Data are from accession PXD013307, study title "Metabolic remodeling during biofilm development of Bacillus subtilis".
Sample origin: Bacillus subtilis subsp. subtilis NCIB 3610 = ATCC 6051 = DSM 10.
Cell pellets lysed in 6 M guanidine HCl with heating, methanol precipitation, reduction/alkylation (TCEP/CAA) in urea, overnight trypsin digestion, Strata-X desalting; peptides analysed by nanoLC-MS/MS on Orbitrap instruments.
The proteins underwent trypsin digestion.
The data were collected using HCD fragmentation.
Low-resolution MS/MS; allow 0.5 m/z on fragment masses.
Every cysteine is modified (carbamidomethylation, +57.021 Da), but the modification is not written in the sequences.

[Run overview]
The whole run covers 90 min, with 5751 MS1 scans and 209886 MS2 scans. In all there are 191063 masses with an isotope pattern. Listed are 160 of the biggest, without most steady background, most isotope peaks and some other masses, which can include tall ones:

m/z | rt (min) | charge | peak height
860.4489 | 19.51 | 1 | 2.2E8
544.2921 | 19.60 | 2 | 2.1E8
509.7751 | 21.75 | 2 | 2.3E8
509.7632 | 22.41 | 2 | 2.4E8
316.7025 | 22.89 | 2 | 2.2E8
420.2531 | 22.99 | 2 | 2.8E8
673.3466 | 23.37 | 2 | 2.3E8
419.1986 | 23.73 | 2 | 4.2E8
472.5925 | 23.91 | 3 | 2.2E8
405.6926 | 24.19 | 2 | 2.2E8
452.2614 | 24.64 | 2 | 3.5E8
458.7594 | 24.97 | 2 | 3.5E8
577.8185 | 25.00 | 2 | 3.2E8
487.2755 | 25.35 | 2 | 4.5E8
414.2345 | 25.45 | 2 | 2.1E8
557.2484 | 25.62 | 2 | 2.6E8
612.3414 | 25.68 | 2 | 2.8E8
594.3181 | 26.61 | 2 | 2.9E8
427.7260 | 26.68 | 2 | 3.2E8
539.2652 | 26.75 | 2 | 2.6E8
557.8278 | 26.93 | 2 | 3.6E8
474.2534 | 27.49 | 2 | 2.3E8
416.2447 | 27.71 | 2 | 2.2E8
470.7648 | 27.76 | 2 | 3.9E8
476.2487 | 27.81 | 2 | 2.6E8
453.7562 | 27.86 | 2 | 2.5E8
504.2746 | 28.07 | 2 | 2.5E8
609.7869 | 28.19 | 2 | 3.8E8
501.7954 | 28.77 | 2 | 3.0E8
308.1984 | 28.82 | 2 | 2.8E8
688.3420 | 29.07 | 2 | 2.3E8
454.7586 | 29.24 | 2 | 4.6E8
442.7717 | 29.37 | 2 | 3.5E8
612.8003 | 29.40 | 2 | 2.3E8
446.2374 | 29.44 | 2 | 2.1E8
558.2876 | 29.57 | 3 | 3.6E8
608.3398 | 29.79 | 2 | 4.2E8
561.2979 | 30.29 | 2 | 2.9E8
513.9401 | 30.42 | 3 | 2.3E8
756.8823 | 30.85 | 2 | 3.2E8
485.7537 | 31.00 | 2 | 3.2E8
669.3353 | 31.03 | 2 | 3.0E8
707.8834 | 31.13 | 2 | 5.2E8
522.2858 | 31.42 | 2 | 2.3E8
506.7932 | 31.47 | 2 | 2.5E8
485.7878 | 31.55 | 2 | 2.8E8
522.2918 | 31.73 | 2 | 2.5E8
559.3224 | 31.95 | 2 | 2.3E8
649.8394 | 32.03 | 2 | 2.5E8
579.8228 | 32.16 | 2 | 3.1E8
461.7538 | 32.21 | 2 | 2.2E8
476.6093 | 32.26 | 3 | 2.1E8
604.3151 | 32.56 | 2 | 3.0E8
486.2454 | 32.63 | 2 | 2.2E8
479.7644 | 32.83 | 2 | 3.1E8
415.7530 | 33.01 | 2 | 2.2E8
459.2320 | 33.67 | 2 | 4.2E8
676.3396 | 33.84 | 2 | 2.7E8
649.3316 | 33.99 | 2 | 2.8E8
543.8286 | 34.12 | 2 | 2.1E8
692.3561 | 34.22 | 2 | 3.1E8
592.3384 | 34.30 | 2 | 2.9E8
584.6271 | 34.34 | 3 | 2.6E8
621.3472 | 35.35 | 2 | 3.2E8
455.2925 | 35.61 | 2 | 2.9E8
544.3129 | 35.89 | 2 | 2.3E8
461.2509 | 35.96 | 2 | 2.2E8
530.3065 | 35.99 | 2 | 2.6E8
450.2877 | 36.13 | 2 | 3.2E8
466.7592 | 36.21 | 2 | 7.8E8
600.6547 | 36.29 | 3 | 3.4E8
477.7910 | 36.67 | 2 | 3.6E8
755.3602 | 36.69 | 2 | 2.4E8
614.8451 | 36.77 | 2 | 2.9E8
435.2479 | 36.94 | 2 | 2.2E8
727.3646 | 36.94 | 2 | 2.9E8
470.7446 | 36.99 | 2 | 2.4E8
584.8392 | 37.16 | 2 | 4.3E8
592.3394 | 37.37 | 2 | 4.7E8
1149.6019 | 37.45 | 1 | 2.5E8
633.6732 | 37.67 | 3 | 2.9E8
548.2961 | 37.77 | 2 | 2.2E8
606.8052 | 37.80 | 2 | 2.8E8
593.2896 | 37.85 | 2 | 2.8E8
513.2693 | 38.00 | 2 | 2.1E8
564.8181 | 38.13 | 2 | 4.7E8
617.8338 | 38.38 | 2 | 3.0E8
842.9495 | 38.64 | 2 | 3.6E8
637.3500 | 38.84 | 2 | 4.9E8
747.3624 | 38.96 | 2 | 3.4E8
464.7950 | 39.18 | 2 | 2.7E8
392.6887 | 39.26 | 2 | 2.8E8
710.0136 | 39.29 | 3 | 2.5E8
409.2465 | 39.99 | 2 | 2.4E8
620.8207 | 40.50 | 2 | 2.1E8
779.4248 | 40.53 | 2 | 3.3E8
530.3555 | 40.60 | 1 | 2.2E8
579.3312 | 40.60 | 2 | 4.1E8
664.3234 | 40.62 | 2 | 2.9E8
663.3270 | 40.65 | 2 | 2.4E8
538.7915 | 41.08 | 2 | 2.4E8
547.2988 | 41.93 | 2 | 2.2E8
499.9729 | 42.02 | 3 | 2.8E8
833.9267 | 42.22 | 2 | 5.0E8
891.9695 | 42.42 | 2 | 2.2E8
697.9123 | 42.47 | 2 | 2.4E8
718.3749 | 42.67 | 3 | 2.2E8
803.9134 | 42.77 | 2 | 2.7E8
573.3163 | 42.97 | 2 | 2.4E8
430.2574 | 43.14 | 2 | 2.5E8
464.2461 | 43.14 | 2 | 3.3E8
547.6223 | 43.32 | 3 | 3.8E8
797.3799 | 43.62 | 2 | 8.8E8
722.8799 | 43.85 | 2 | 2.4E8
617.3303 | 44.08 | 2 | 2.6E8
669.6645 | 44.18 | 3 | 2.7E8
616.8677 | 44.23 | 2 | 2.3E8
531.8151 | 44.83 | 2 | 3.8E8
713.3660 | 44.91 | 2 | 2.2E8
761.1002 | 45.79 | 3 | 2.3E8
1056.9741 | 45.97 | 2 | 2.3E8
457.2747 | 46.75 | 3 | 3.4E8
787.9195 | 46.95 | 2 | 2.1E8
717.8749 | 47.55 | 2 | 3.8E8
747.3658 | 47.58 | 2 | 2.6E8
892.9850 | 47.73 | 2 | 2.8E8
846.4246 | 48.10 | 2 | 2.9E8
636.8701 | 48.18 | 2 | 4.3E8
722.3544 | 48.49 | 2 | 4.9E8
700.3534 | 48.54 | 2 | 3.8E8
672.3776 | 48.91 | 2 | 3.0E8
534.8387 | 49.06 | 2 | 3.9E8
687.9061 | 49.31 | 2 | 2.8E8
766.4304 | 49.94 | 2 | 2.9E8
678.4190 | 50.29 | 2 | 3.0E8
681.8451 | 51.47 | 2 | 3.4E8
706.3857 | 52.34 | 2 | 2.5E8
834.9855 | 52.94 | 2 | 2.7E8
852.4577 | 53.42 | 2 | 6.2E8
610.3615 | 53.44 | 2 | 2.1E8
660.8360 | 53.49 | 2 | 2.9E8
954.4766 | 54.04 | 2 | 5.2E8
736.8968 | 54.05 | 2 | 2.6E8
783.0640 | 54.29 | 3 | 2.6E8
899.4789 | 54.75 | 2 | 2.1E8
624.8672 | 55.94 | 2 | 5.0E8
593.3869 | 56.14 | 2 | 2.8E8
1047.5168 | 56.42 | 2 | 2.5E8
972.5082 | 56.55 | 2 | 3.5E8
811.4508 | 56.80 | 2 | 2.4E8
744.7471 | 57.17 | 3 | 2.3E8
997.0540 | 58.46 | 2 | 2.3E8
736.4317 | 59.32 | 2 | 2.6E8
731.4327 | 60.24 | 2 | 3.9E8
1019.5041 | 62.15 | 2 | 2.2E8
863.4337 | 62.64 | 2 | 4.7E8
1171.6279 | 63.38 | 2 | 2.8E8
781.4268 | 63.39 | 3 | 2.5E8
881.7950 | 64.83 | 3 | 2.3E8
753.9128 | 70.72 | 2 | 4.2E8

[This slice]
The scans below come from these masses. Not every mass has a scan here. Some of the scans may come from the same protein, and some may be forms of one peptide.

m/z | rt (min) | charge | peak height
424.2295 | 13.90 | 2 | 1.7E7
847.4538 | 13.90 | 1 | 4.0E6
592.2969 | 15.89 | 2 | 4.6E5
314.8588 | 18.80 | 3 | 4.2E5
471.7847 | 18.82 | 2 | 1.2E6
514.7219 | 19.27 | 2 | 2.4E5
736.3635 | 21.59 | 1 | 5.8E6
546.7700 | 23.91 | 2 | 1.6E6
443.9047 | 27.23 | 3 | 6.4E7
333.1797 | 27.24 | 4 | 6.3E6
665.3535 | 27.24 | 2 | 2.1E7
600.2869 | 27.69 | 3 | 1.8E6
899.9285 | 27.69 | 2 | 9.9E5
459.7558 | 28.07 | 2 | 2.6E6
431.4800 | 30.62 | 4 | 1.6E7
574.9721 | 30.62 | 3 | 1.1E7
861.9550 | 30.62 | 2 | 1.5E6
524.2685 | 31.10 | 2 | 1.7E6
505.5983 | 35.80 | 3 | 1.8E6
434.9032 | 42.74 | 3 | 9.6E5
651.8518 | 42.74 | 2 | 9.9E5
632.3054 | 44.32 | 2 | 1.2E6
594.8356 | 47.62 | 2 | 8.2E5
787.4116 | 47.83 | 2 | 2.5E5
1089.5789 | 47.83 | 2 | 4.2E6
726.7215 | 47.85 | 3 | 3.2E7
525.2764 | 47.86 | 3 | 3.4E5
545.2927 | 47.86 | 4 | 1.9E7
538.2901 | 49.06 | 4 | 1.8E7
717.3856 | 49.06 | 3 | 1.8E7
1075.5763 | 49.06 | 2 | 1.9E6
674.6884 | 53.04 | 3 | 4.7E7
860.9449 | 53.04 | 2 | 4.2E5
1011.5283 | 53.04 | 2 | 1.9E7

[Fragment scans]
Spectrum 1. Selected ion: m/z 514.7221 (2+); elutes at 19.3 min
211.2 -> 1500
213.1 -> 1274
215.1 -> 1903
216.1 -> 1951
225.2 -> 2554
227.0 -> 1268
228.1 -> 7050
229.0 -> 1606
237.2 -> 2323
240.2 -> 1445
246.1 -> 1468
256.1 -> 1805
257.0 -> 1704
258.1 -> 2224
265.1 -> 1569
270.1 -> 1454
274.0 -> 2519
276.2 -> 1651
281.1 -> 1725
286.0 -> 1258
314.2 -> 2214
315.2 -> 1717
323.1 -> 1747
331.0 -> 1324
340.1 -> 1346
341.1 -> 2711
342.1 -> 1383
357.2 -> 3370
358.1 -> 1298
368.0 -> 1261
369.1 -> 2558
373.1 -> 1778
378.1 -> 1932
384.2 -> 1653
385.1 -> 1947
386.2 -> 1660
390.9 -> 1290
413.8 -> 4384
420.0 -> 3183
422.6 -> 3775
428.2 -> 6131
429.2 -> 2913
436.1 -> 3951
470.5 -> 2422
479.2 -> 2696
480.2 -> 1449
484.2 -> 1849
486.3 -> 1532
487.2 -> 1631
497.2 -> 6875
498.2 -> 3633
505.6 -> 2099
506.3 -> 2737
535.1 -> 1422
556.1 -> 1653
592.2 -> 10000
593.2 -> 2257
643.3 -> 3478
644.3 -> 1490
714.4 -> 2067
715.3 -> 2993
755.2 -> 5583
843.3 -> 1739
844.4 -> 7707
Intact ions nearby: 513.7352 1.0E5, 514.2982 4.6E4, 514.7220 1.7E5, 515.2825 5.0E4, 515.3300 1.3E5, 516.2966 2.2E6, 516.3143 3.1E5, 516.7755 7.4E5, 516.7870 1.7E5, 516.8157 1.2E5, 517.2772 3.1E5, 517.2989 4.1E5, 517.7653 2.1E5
Candidates:
1. DGTYGVCEK 0.99
Protein: General stress protein 16O (yocK, P80872)
Labelled peaks:
276.2,y2
436.1,y3
535.1,y4
592.2,y5
755.2,y6
378.1,y6++
274.0,b3
258.1,y2-H2O
246.1,a3
505.6,p-H2O++

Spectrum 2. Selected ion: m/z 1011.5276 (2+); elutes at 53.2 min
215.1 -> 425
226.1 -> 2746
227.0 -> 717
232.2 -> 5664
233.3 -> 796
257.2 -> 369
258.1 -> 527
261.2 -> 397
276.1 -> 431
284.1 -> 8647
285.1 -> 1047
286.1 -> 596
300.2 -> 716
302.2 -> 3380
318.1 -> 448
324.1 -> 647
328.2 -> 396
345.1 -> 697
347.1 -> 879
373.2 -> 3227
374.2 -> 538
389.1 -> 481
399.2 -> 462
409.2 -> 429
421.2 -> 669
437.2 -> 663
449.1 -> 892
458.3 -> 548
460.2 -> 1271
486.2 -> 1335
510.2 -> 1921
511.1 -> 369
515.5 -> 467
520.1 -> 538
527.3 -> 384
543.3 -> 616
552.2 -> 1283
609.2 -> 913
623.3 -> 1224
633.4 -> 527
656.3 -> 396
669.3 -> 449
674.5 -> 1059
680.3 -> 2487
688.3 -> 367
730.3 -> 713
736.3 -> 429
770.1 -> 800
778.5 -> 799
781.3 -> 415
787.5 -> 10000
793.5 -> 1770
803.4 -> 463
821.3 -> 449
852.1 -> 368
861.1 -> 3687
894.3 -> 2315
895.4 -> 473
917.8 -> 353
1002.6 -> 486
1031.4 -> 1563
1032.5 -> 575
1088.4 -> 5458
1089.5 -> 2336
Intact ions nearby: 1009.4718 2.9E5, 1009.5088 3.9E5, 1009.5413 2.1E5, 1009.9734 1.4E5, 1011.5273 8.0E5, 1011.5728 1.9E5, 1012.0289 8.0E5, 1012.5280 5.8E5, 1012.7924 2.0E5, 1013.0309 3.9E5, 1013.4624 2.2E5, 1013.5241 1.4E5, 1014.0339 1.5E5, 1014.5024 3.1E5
Candidates:
1. STIFPQFIGHTIAVYDGR 0.99
Protein: Small ribosomal subunit protein uS19 (rpsS, P21476)
Labelled peaks:
232.2,y2
347.1,y3
510.2,y4
609.2,y5
680.3,y6
793.5,y7
894.3,y8
1031.4,y9
1088.4,y10
787.5,y14++
861.1,y15++
302.2,b3
449.1,b4
674.5,b6
821.3,b7
215.1,y2-NH3
284.1,b3-H2O
656.3,b6-H2O
803.4,b7-H2O
421.2,a4
511.1,y4 13C
895.4,y8 13C
1032.5,y9 13C
1089.5,y10 13C

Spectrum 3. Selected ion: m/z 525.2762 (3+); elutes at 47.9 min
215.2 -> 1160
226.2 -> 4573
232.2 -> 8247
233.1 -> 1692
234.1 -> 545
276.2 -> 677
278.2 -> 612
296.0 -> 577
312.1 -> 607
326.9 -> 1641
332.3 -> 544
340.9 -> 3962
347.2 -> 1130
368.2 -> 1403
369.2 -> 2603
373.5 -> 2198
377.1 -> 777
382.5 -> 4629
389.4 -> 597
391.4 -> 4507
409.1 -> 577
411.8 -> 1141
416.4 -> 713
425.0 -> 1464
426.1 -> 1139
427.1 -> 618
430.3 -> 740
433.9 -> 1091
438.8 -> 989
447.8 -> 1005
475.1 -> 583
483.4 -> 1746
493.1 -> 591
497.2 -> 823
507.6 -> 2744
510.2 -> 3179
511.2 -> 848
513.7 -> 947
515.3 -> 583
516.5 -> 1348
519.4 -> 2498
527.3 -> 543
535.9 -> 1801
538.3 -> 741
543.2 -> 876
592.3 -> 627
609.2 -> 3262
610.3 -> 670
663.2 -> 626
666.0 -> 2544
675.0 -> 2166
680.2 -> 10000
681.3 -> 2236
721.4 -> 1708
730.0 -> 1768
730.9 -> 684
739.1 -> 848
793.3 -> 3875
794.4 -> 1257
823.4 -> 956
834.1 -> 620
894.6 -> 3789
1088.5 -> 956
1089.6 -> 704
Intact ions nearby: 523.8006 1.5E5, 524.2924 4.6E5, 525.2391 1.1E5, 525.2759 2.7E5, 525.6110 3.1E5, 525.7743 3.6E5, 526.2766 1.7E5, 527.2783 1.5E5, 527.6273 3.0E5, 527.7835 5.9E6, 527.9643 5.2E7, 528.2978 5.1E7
Against scan 2, this peptide measures about 448.23 Da lighter. Recurring here: that scan's y2, y3, y4, y5, y6, y7 and y10. Moved by the same mass: that scan's b6 to 226.2 (b2 here).
Candidates:
1. PQFIGHTIAVYDGR 0.99
Protein: Small ribosomal subunit protein uS19 (rpsS, P21476)
Labelled peaks:
232.2,y2
347.2,y3
510.2,y4
609.2,y5
680.2,y6
793.3,y7
516.5,y9++
1088.5,y10
675.0,y12++
739.1,y13++
226.2,b2
543.2,b5
391.4,b7++
483.4,b9++
535.9,y10-H2O++
666.0,y12-H2O++
730.0,y13-H2O++
382.5,b7-H2O++
515.3,a5
340.9,b6++ or y6++
438.8,b8-H2O++ or y8-H2O++
447.8,y8++ or b8++
894.6,y8 or b8
519.4,p-H2O+++
511.2,y4 13C
610.3,y5 13C
681.3,y6 13C
794.4,y7 13C
1089.6,y10 13C

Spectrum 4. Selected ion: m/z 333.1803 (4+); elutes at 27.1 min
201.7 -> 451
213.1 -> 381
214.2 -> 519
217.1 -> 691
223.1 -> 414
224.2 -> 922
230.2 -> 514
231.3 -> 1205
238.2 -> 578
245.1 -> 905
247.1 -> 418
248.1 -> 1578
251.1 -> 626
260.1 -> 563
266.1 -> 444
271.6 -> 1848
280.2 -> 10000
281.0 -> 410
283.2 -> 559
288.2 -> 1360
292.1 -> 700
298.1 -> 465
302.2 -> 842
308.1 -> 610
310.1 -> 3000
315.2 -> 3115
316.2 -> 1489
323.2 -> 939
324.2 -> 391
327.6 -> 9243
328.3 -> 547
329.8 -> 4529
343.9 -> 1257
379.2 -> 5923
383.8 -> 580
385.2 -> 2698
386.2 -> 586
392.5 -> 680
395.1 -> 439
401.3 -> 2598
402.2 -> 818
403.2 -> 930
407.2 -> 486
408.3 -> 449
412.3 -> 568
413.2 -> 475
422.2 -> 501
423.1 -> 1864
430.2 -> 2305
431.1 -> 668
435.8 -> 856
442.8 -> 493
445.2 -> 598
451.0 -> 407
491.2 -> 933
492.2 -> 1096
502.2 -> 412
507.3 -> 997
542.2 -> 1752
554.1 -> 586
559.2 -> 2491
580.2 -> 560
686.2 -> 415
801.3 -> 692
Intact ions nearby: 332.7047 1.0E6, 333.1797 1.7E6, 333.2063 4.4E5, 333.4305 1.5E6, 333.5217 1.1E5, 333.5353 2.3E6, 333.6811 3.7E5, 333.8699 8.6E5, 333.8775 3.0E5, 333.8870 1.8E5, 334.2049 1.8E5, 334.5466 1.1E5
Candidates:
1. KGPFVDGHLMTK 0.99
Protein: Small ribosomal subunit protein uS19 (rpsS, P21476)
Labelled peaks:
248.1,y2
379.2,y3
492.2,y4
315.2,y5++
686.2,y6
343.9,y6++
801.3,y7
283.2,b3
430.2,b4
280.2,b8+++
542.2,b10++
266.1,b3-NH3
401.3,y7++ or y11+++
431.1,b4 13C

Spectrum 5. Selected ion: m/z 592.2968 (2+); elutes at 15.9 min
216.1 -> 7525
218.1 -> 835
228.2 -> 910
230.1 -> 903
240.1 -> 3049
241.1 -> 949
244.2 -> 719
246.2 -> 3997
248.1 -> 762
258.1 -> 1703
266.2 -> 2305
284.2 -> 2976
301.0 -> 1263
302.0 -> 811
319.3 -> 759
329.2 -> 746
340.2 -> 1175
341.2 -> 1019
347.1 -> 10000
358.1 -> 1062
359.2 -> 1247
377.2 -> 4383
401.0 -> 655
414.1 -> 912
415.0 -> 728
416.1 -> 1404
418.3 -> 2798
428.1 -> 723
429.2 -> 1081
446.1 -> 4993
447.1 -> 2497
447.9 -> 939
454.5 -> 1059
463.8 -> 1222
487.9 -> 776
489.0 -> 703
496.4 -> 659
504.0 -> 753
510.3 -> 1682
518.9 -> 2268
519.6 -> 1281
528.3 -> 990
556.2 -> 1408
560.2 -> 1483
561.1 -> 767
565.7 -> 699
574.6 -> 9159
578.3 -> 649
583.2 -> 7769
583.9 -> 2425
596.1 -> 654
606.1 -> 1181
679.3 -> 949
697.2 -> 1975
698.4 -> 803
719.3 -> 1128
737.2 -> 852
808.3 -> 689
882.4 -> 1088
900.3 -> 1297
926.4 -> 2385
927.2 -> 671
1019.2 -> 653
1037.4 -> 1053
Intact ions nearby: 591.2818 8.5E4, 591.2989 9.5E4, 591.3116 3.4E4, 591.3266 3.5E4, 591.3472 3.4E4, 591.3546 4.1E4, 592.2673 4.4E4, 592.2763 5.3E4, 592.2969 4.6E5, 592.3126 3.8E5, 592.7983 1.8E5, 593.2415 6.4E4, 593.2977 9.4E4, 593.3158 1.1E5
Candidates:
1. EQTQHLYHK 0.99
Protein: General stress protein 16O (yocK, P80872)
Labelled peaks:
284.2,y2
560.2,y4
697.2,y5
926.4,y7
463.8,y7++
258.1,b2
359.2,b3
737.2,b6
900.3,b7
1037.4,b8
808.3,y6-NH3
240.1,b2-H2O
606.1,b5-H2O
719.3,b6-H2O
882.4,b7-H2O
1019.2,b8-H2O
230.1,a2
596.1,a5
583.2,p-H2O++
927.2,y7 13C

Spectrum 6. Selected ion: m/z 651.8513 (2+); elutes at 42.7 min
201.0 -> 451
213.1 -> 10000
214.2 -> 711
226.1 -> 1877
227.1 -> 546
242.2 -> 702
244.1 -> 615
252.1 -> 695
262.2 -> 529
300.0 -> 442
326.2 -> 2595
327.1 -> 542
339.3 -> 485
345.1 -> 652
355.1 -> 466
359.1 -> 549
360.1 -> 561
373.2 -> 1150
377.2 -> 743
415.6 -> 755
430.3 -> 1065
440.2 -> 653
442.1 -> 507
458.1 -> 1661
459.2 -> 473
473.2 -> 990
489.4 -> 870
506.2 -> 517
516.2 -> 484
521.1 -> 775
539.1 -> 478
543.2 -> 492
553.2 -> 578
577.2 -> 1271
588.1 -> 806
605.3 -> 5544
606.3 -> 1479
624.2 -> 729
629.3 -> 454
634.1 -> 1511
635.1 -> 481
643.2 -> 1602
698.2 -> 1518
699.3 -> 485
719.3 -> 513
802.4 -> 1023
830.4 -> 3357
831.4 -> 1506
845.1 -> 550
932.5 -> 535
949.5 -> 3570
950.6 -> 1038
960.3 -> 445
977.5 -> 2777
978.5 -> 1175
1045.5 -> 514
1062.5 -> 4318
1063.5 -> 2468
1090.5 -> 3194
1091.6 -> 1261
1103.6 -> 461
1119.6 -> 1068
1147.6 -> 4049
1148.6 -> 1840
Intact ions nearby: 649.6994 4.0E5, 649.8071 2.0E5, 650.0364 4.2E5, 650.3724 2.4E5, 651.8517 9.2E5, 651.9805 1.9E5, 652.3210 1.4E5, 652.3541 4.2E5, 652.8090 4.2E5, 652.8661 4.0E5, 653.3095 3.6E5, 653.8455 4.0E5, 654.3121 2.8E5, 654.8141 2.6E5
Candidates:
1. RSTIFPQFIGH 0.99
Protein: Small ribosomal subunit protein uS19 (rpsS, P21476)
Labelled peaks:
213.1,y2
326.2,y3
473.2,y4
698.2,y6
244.1,b2
345.1,b3
458.1,b4
605.3,b5
830.4,b7
977.5,b8
489.4,b8++
1090.5,b9
1147.6,b10
226.1,b2-H2O
440.2,b4-H2O
430.3,a4
802.4,a7
949.5,a8
1119.6,a10
459.2,b4 13C
606.3,b5 13C
699.3,y6 13C
831.4,b7 13C
978.5,b8 13C
1091.6,b9 13C
1148.6,b10 13C

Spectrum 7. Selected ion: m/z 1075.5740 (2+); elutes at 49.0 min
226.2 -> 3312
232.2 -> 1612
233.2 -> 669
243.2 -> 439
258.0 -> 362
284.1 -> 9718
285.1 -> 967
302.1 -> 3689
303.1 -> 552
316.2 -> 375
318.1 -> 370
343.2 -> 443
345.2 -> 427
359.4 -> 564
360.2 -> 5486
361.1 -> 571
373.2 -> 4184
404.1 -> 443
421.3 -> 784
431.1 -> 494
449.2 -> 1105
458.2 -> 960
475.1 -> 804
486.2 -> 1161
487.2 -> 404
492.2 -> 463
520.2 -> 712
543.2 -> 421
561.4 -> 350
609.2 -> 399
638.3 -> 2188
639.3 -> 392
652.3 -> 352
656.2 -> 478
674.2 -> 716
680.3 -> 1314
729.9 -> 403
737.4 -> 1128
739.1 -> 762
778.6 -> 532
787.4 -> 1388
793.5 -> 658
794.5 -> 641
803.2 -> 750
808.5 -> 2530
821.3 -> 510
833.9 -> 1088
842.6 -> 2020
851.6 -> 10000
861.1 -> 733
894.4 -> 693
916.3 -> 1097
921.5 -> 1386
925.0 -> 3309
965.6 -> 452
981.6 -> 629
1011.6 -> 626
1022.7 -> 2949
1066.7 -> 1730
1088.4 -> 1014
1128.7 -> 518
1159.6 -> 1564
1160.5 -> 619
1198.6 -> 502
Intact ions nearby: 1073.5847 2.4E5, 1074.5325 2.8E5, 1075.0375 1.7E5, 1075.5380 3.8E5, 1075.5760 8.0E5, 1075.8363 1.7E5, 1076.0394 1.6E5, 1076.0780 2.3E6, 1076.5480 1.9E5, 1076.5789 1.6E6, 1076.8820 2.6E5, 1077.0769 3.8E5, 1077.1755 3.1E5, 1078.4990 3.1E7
Relative to scan 2, the neutral mass is about 128.09 Da heavier. Recurring here: that scan's b3, b4, b6 and b7. Moved by the same mass: that scan's y2 to 360.2 (y3 here), y3 to 475.1 (y4 here), y4 to 638.3 (y5 here), y5 to 737.4 (y6 here), y6 to 808.5 (y7 here).
Candidates:
1. STIFPQFIGHTIAVYDGRK 0.99
Protein: Small ribosomal subunit protein uS19 (rpsS, P21476)
Labelled peaks:
360.2,y3
475.1,y4
638.3,y5
737.4,y6
808.5,y7
921.5,y8
1022.7,y9
1159.6,y10
851.6,y15++
925.0,y16++
981.6,y17++
302.1,b3
449.2,b4
674.2,b6
821.3,b7
343.2,y3-NH3
458.2,y4-NH3
1198.6,y11-H2O
842.6,y15-H2O++
284.1,b3-H2O
431.1,b4-H2O
656.2,b6-H2O
421.3,a4
793.5,a7
1066.7,p-H2O++
361.1,y3 13C
639.3,y5 13C
1160.5,y10 13C

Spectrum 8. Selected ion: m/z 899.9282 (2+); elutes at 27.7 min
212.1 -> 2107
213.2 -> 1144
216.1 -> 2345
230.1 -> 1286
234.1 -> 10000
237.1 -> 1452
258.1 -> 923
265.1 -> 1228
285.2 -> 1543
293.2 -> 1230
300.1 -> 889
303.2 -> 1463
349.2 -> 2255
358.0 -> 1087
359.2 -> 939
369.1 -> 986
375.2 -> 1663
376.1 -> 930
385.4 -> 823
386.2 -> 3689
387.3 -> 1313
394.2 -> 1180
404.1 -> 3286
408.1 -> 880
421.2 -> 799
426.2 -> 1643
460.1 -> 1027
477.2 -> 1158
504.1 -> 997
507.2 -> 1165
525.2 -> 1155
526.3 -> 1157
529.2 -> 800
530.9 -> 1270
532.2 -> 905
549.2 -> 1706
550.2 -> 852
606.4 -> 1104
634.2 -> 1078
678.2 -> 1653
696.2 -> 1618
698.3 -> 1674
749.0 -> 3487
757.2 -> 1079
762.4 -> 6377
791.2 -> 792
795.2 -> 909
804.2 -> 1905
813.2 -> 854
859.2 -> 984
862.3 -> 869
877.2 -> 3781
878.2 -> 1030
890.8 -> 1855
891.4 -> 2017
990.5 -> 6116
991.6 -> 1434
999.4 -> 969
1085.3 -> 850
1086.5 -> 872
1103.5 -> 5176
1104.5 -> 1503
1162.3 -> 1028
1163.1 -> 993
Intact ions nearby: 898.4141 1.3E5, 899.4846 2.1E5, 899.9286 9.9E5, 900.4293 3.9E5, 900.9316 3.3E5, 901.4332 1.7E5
Candidates:
1. SSQTYEILDREQDSK 0.99
Protein: General stress protein 16O (yocK, P80872)
Labelled peaks:
234.1,y2
349.2,y3
477.2,y4
606.4,y5
762.4,y6
877.2,y7
990.5,y8
1103.5,y9
698.3,y11++
749.0,y12++
303.2,b3
404.1,b4
696.2,b6
216.1,y2-H2O
460.1,y4-NH3
1086.5,y9-NH3
285.2,b3-H2O
386.2,b4-H2O
549.2,b5-H2O
678.2,b6-H2O
791.2,b7-H2O
890.8,p-H2O++
387.3,b4-H2O 13C
878.2,y7 13C
991.6,y8 13C
1104.5,y9 13C

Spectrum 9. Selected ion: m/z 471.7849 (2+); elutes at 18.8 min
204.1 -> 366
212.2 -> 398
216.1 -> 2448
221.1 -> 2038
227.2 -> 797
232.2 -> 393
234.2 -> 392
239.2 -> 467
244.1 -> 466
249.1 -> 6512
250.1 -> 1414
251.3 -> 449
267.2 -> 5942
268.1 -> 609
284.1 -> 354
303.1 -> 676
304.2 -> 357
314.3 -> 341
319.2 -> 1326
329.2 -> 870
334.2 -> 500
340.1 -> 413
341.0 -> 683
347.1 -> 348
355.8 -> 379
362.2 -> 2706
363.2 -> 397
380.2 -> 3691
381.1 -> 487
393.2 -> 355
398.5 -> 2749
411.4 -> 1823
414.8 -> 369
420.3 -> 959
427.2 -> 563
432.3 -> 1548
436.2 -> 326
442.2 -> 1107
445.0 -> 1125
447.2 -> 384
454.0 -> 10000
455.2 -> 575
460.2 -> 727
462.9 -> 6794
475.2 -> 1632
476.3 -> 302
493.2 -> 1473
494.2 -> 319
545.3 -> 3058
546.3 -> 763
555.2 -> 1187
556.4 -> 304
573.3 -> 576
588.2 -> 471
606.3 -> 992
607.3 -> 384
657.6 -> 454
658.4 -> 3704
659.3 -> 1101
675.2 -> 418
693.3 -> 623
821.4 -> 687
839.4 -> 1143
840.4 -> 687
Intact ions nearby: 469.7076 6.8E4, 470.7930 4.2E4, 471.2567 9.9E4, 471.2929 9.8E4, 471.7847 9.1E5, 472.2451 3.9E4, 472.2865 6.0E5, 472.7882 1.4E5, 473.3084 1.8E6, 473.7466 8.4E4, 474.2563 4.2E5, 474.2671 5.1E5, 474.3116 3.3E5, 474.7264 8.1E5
Candidates:
1. NIGLLEVGK 0.98
Protein: Uncharacterized protein (pBS72_1130, A0A1J0AKX3)
Labelled peaks:
204.1,y2
303.1,y3
432.3,y4
545.3,y5
658.4,y6
398.5,b4
267.2,b3-H2O
380.2,b4-H2O
493.2,b5-H2O
462.9,p-H2O++
546.3,y5 13C
659.3,y6 13C

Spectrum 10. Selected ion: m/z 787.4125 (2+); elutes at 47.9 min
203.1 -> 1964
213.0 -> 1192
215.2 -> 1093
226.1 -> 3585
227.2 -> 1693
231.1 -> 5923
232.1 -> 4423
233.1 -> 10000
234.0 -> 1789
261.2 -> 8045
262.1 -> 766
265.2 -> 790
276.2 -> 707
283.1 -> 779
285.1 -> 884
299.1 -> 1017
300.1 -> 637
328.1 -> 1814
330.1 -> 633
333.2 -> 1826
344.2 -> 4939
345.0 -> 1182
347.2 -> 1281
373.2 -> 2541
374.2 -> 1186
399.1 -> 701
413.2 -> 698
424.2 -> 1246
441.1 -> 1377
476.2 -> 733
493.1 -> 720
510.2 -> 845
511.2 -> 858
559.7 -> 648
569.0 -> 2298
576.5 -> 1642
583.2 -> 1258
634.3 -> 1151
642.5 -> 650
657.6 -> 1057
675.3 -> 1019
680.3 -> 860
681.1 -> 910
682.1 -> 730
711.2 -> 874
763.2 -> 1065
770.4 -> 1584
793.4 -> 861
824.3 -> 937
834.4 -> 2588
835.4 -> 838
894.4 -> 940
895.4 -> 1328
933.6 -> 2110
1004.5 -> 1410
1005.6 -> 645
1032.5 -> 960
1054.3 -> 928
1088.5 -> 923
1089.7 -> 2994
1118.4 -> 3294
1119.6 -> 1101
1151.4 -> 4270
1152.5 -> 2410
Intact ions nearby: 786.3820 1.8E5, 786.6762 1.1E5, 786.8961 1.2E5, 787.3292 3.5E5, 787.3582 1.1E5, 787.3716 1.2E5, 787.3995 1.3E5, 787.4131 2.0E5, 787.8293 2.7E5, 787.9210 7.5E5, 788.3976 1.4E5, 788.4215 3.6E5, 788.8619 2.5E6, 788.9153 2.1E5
Same neutral mass as scan 3, at another charge and at about the same time. The peaks in common include scan 3's b2, y3, y4, y7 and y10.
Candidates:
1. PQFIGHTIAVYDGR 0.90
Protein: Small ribosomal subunit protein uS19 (rpsS, P21476)
Labelled peaks:
347.2,y3
510.2,y4
793.4,y7
1088.5,y10
226.1,b2
373.2,b3
215.2,y2-NH3
330.1,y3-NH3
493.1,y4-NH3
680.3,y6 or b6
894.4,y8 or b8

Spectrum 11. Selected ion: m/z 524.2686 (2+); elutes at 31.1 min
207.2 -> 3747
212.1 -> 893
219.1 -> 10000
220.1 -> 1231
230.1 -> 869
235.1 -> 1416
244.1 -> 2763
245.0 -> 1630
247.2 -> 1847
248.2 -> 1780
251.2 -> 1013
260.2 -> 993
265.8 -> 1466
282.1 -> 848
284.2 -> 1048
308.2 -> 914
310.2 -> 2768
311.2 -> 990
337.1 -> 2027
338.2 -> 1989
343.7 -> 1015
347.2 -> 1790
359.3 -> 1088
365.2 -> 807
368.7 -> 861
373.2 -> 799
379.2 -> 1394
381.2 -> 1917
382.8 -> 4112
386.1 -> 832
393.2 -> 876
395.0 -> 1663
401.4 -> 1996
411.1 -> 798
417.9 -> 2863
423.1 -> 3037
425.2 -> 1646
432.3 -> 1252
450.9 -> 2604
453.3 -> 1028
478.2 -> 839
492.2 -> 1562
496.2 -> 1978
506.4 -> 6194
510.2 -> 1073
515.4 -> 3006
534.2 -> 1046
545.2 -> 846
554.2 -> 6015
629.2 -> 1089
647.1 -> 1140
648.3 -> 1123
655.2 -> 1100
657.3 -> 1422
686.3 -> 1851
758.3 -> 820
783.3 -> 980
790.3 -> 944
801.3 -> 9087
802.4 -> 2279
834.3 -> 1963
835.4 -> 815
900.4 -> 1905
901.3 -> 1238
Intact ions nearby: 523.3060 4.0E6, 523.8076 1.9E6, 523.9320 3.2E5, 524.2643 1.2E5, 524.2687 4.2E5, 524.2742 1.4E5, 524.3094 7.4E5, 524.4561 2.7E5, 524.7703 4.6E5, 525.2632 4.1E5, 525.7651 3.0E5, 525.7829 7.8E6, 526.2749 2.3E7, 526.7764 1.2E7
Against scan 4, this peptide measures about 282.17 Da lighter. Shared peaks include that scan's y3, y4, y6, y6++ and y7.
Candidates:
1. FVDGHLMTK 0.99
Protein: Small ribosomal subunit protein uS19 (rpsS, P21476)
Labelled peaks:
379.2,y3
492.2,y4
629.2,y5
686.3,y6
343.7,y6++
801.3,y7
900.4,y8
450.9,y8++
247.2,b2
219.1,a2
230.1,y2-H2O or b2-NH3
515.4,p-H2O++
802.4,y7 13C

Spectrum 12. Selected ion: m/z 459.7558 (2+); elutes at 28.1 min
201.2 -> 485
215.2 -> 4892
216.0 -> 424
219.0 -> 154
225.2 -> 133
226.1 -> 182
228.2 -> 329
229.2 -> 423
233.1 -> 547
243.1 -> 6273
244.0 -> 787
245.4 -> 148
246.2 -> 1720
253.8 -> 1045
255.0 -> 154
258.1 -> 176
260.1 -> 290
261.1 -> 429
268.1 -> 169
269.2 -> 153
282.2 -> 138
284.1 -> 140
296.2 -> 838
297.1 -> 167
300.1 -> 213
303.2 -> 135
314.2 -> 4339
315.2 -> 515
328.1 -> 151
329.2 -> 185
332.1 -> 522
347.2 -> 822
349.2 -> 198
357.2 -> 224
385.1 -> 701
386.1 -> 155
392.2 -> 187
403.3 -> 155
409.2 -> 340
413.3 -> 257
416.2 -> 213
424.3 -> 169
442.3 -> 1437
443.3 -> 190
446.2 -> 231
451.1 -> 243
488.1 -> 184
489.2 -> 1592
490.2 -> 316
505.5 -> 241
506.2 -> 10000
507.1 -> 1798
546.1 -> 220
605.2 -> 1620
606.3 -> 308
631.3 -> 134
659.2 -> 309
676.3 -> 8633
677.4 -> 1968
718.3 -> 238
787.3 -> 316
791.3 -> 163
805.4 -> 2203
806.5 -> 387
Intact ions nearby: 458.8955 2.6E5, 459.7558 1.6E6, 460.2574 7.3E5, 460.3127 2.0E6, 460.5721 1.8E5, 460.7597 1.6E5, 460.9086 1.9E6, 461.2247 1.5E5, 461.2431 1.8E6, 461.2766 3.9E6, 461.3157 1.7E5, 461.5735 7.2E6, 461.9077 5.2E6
Candidates:
1. LEAVPYAR 0.99
Protein: General stress protein 16O (yocK, P80872)
Labelled peaks:
246.2,y2
409.2,y3
506.2,y4
253.8,y4++
605.2,y5
676.3,y6
805.4,y7
243.1,b2
314.2,b3
413.3,b4
228.2,y2-H2O
229.2,y2-NH3
489.2,y4-NH3
659.2,y6-NH3
787.3,y7-H2O
296.2,b3-H2O
215.2,a2
490.2,y4-NH3 13C
507.1,y4 13C
606.3,y5 13C
677.4,y6 13C
806.5,y7 13C

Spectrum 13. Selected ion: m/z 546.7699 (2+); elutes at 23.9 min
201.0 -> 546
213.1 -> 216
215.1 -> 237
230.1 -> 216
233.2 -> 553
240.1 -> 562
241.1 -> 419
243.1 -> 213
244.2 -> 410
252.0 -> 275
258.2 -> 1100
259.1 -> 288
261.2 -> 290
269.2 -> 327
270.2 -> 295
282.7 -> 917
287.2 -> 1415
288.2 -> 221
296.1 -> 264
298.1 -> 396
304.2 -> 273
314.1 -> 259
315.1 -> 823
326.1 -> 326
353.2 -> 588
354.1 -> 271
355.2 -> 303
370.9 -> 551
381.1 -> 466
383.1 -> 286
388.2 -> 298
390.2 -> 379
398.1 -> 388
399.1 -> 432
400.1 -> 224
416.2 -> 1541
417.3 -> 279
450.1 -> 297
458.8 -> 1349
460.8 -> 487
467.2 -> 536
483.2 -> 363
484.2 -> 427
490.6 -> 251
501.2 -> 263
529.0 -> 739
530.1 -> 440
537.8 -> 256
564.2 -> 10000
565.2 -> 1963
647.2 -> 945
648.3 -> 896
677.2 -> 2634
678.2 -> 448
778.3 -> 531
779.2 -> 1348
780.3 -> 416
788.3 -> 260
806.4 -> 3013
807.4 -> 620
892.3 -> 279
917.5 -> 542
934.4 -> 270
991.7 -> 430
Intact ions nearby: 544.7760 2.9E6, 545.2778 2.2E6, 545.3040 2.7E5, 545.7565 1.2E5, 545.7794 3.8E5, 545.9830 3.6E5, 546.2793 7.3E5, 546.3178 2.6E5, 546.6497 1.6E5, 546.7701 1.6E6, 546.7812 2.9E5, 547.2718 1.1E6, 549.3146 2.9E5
Candidates:
1. TGQEIPYER 0.99
Protein: General stress protein 16O (yocK, P80872)
Labelled peaks:
304.2,y2
467.2,y3
564.2,y4
282.7,y4++
677.2,y5
806.4,y6
934.4,y7
287.2,b3
416.2,b4
788.3,y6-H2O
458.8,y7-H2O++
269.2,b3-H2O
398.1,b4-H2O
399.1,b4-NH3
417.3,b4 13C
565.2,y4 13C
678.2,y5 13C
807.4,y6 13C

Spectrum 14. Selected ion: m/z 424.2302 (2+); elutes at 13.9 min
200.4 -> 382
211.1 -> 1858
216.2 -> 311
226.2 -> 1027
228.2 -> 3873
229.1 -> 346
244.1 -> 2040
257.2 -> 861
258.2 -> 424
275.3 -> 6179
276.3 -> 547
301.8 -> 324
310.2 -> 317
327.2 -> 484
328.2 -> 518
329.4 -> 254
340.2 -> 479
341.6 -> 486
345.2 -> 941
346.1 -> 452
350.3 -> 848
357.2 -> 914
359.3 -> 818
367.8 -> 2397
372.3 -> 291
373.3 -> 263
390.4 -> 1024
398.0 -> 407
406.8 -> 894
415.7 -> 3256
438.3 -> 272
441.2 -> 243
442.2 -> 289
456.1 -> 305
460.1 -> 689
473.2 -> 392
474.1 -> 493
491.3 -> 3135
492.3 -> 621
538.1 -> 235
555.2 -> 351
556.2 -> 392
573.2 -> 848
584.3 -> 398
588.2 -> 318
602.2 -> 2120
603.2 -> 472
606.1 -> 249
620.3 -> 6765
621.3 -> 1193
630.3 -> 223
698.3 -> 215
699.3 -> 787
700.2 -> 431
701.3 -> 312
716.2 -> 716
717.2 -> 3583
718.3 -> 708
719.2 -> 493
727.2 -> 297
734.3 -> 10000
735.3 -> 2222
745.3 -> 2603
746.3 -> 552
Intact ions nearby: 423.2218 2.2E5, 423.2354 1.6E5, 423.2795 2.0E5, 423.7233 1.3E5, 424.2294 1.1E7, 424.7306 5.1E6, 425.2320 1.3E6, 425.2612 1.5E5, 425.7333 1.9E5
Candidates:
1. LNETDKK 0.99
Protein: Small ribosomal subunit protein uS19 (rpsS, P21476)
Labelled peaks:
275.3,y2
390.4,y3
491.3,y4
620.3,y5
734.3,y6
367.8,y6++
228.2,b2
357.2,b3
573.2,b5
257.2,y2-H2O
372.3,y3-H2O
602.2,y5-H2O
211.1,b2-NH3
340.2,b3-NH3
441.2,b4-NH3
555.2,b5-H2O
556.2,b5-NH3
492.3,y4 13C
621.3,y5 13C
735.3,y6 13C

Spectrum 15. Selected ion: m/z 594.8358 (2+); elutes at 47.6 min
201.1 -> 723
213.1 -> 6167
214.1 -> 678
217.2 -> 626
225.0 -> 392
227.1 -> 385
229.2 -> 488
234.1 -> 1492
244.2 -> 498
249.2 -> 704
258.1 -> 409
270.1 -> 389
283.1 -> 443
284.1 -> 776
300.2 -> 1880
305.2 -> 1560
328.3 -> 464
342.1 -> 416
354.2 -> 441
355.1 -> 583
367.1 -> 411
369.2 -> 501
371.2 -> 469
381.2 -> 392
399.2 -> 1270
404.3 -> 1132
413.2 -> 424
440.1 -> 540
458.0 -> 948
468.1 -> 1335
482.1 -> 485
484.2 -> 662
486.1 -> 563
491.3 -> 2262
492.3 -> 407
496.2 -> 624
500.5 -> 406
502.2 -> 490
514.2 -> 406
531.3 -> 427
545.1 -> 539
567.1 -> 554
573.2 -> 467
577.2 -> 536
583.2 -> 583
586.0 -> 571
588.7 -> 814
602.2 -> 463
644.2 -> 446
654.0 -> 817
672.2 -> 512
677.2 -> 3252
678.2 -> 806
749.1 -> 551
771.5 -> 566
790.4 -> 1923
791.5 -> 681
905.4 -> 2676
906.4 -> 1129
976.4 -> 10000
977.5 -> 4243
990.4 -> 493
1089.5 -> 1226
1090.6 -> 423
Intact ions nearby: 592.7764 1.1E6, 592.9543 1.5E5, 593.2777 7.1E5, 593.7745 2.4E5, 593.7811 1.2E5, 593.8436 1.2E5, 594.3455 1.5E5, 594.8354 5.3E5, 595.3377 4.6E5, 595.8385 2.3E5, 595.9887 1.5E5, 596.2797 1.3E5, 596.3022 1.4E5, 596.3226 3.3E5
Candidates:
1. VLADLWSVASK 0.99
Protein: Uncharacterized protein YmfJ (ymfJ, O31768)
Labelled peaks:
234.1,y2
305.2,y3
404.3,y4
491.3,y5
677.2,y6
790.4,y7
905.4,y8
976.4,y9
1089.5,y10
213.1,b2
284.1,b3
399.2,b4
217.2,y2-NH3
381.2,b4-H2O
371.2,a4
492.3,y5 13C
678.2,y6 13C
791.5,y7 13C
906.4,y8 13C
977.5,y9 13C
1090.6,y10 13C

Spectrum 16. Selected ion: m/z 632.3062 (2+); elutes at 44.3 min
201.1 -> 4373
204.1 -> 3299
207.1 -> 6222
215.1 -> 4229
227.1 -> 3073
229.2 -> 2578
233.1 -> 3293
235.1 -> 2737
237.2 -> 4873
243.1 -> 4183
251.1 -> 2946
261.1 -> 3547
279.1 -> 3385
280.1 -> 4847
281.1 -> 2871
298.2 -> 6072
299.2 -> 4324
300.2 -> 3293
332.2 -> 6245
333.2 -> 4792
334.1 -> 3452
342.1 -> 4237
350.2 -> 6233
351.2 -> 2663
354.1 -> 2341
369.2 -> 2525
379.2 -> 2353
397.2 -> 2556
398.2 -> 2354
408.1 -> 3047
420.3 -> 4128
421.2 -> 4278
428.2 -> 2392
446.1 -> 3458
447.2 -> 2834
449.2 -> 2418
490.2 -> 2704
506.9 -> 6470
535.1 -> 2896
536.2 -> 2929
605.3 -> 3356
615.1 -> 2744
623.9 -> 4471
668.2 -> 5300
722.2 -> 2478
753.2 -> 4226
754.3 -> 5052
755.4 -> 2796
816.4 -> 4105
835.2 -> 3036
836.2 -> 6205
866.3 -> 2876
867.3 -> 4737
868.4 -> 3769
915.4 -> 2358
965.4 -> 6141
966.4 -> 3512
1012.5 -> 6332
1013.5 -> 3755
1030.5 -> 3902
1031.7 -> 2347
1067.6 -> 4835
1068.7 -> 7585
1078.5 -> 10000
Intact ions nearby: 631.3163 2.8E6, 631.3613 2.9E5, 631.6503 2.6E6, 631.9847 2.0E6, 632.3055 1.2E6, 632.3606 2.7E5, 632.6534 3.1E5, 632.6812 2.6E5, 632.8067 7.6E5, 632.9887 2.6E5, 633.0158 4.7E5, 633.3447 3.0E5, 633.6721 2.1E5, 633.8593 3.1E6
Candidates:
1. SVLENWDSWK 0.75
Protein: Uncharacterized protein YmfJ (ymfJ, O31768), if the peptide is right
Labelled peaks:
420.3,y3
535.1,y4
835.2,y6

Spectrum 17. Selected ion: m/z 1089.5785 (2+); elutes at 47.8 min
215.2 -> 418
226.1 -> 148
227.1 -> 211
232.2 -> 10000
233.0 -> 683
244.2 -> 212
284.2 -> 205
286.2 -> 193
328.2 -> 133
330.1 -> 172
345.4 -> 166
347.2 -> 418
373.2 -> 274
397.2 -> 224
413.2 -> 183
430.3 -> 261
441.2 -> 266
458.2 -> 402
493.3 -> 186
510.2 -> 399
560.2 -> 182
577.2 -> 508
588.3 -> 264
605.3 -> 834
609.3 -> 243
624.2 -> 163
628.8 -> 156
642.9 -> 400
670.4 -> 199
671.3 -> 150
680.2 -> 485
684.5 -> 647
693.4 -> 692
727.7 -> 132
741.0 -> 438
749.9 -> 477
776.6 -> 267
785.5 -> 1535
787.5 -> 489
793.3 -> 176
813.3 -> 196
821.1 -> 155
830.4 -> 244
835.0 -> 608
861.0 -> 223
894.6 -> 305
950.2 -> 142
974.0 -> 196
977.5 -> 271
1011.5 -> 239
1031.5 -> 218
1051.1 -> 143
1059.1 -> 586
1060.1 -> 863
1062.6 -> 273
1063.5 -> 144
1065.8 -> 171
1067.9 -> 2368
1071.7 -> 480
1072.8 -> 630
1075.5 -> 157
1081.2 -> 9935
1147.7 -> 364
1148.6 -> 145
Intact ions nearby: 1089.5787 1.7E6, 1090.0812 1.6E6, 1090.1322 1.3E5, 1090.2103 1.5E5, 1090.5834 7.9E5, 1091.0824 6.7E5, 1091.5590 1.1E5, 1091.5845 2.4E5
Against scan 2, the neutral mass is about 156.10 Da heavier. Shared peaks include scan 2's y3, y4, y5, y6, y8, y9, y14++ and y15++. Moved by the same mass: scan 2's b3 to 458.2 (b4 here), b4 to 605.3 (b5 here), b6 to 830.4 (b7 here), b7 to 977.5 (b8 here).
Candidates:
1. RSTIFPQFIGHTIAVYDGR 0.99
Protein: Small ribosomal subunit protein uS19 (rpsS, P21476)
Labelled peaks:
232.2,y2
347.2,y3
510.2,y4
609.3,y5
680.2,y6
894.6,y8
1031.5,y9
787.5,y14++
861.0,y15++
1011.5,y18++
244.2,b2
458.2,b4
605.3,b5
830.4,b7
977.5,b8
1147.7,b10
785.5,b14++
215.2,y2-NH3
227.1,b2-NH3
441.2,b4-NH3
588.3,b5-NH3
430.3,a4
577.2,a5
1062.6,a9
1148.6,b10 13C

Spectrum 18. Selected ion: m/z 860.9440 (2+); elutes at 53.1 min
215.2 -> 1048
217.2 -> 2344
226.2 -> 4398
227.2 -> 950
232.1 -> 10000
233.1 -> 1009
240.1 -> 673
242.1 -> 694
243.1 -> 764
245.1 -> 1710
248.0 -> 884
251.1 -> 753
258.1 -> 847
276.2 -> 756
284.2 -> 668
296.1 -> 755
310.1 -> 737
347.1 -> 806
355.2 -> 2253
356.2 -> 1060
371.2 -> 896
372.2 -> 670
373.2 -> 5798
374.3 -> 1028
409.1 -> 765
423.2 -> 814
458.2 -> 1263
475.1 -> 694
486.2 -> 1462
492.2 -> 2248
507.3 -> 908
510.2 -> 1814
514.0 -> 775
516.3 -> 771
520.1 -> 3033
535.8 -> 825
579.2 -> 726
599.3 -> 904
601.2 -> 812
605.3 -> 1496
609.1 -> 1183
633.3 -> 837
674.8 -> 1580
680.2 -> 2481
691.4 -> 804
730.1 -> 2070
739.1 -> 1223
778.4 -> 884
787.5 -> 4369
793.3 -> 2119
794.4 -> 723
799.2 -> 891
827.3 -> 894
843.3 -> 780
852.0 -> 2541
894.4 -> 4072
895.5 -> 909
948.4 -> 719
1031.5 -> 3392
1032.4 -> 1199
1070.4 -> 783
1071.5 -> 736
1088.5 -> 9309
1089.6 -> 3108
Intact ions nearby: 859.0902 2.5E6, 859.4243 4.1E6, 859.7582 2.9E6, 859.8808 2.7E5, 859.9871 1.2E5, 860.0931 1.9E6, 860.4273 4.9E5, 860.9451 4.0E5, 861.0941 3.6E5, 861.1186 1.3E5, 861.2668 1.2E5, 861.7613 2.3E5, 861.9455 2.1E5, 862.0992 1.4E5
Compared with scan 10, this peptide measures about 147.06 Da heavier. Recurring here: that scan's y3, y4, y7 and y10. Moved by the same mass: that scan's b2 to 373.2 (b3 here), b3 to 520.1 (b4 here).
Candidates:
1. FPQFIGHTIAVYDGR 0.99
Protein: Small ribosomal subunit protein uS19 (rpsS, P21476)
Labelled peaks:
232.1,y2
347.1,y3
510.2,y4
609.1,y5
680.2,y6
793.3,y7
894.4,y8
1031.5,y9
516.3,y9++
1088.5,y10
601.2,y11++
674.8,y12++
739.1,y13++
787.5,y14++
245.1,b2
373.2,b3
520.1,b4
633.3,b5
827.3,b7
1070.4,y10-H2O
355.2,b3-H2O
217.2,a2
492.2,a4
605.3,a5
852.0,p-H2O++
374.3,b3 13C
794.4,y7 13C
895.5,y8 13C
1032.4,y9 13C
1089.6,y10 13C

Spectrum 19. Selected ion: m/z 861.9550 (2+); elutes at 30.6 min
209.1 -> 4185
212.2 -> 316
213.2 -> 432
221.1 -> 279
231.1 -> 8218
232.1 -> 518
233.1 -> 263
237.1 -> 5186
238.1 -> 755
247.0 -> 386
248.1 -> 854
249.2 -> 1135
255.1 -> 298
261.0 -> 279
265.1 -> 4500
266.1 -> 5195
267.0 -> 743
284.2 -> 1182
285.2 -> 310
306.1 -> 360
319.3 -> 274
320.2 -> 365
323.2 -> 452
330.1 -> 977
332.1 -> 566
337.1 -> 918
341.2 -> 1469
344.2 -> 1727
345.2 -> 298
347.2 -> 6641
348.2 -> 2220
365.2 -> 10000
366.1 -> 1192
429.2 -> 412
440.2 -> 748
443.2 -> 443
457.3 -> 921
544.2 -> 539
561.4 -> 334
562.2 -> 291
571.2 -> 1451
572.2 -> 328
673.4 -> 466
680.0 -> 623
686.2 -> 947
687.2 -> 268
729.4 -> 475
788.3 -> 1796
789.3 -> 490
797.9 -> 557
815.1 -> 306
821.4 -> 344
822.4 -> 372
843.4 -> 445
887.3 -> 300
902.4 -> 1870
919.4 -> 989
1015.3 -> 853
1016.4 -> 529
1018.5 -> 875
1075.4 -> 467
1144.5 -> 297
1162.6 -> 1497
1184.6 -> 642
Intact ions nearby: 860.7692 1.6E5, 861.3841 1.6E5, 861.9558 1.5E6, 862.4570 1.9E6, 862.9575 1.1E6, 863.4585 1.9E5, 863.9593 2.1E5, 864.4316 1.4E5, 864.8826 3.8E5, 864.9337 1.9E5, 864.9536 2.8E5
Candidates:
1. KHVPVFISEDMVGHK 0.99
Protein: Small ribosomal subunit protein uS19 (rpsS, P21476)
Labelled peaks:
284.2,y2
341.2,y3
440.2,y4
571.2,y5
686.2,y6
902.4,y8
1015.3,y9
1162.6,y10
680.0,y12++
729.4,y13++
797.9,y14++
266.1,b2
365.2,b3
561.4,b5
821.4,b7
323.2,y3-H2O
1144.5,y10-H2O
248.1,b2-H2O
249.2,b2-NH3
347.2,b3-H2O
544.2,b5-NH3
337.1,a3
366.1,b3 13C
572.2,y5 13C
687.2,y6 13C
1016.4,y9 13C

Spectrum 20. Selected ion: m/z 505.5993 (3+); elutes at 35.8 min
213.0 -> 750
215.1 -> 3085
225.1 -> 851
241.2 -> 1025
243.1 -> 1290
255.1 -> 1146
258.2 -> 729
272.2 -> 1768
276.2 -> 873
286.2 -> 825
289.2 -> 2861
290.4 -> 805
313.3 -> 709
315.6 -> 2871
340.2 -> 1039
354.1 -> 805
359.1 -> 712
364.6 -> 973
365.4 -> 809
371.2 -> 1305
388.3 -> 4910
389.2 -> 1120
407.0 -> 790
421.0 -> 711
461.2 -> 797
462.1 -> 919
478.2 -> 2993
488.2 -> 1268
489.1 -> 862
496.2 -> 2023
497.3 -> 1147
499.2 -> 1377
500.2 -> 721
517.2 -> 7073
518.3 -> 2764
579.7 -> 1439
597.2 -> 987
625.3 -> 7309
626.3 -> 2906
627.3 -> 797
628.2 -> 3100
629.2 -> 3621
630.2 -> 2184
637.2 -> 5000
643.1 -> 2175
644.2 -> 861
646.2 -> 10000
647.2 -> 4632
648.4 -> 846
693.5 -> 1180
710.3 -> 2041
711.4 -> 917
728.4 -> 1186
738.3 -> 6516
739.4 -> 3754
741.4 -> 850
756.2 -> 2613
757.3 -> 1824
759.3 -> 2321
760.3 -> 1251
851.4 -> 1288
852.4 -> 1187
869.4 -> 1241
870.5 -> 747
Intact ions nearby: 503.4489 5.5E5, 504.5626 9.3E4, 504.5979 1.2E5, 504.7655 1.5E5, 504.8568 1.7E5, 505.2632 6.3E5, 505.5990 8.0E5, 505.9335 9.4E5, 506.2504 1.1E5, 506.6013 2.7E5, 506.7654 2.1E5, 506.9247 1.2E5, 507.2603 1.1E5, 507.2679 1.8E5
Candidates:
1. EIDRELLEEVNR 0.99
Protein: General stress protein 16O (yocK, P80872)
Labelled peaks:
289.2,y2
388.3,y3
517.2,y4
646.2,y5
759.3,y6
637.2,y10++
693.5,y11++
243.1,b2
643.1,b5
756.2,b6
869.4,b7
225.1,b2-H2O
496.2,b4-H2O
625.3,b5-H2O
215.1,a2
371.2,y3-NH3 or y6-H2O++
389.2,y3 13C
518.3,y4 13C
626.3,b5-H2O 13C
644.2,b5 13C
647.2,y5 13C
760.3,y6 13C
870.5,b7 13C

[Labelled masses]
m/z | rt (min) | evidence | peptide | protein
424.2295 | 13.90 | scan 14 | LNETDKK | rpsS
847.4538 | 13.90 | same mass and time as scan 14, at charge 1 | LNETDKK | rpsS
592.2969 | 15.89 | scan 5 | EQTQHLYHK | yocK
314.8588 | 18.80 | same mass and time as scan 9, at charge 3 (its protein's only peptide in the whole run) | NIGLLEVGK | Uncharacterized protein (A0A1J0AKX3) (rests on one peptide)
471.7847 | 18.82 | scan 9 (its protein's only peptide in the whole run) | NIGLLEVGK | Uncharacterized protein (A0A1J0AKX3) (rests on one peptide)
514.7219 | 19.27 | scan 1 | DGTYGVCEK | yocK
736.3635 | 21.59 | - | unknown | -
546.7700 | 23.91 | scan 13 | TGQEIPYER | yocK
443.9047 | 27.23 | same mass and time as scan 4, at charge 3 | KGPFVDGHLMTK | rpsS
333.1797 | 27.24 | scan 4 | KGPFVDGHLMTK | rpsS
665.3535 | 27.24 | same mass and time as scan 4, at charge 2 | KGPFVDGHLMTK | rpsS
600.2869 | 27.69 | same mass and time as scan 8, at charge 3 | SSQTYEILDREQDSK | yocK
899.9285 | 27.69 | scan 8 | SSQTYEILDREQDSK | yocK
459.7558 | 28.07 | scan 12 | LEAVPYAR | yocK
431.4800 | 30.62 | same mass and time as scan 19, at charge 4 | KHVPVFISEDMVGHK | rpsS
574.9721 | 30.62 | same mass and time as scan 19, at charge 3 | KHVPVFISEDMVGHK | rpsS
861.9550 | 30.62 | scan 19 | KHVPVFISEDMVGHK | rpsS
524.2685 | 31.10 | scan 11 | FVDGHLMTK | rpsS
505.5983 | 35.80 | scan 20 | EIDRELLEEVNR | yocK
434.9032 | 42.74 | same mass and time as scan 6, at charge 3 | RSTIFPQFIGH | rpsS
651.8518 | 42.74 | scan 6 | RSTIFPQFIGH | rpsS
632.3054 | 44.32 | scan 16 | SVLENWDSWK (uncertain) | ymfJ, if the peptide is right
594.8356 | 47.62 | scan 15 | VLADLWSVASK | ymfJ
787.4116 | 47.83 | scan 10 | PQFIGHTIAVYDGR | rpsS
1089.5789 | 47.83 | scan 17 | RSTIFPQFIGHTIAVYDGR | rpsS
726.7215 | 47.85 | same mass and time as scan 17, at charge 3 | RSTIFPQFIGHTIAVYDGR | rpsS
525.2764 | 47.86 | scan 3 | PQFIGHTIAVYDGR | rpsS
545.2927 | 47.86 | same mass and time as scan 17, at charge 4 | RSTIFPQFIGHTIAVYDGR | rpsS
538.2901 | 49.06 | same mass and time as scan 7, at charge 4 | STIFPQFIGHTIAVYDGRK | rpsS
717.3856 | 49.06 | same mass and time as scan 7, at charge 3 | STIFPQFIGHTIAVYDGRK | rpsS
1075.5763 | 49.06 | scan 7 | STIFPQFIGHTIAVYDGRK | rpsS
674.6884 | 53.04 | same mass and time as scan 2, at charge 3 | STIFPQFIGHTIAVYDGR | rpsS
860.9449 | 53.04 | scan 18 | FPQFIGHTIAVYDGR | rpsS
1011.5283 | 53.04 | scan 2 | STIFPQFIGHTIAVYDGR | rpsS

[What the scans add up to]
- Scans 1, 5, 8, 12, 13 and 20: 6 peptides of General stress protein 16O (yocK, P80872). These scans cover residues 6-14, 65-76, 83-108 and 149-163 of its 163 residues.
- Scans 2, 3, 4, 6, 7, 10, 11, 14, 17, 18 and 19: 10 peptides of Small ribosomal subunit protein uS19 (rpsS, P21476). These scans cover residues 7-18, 22-28 and 37-70 of its 92 residues.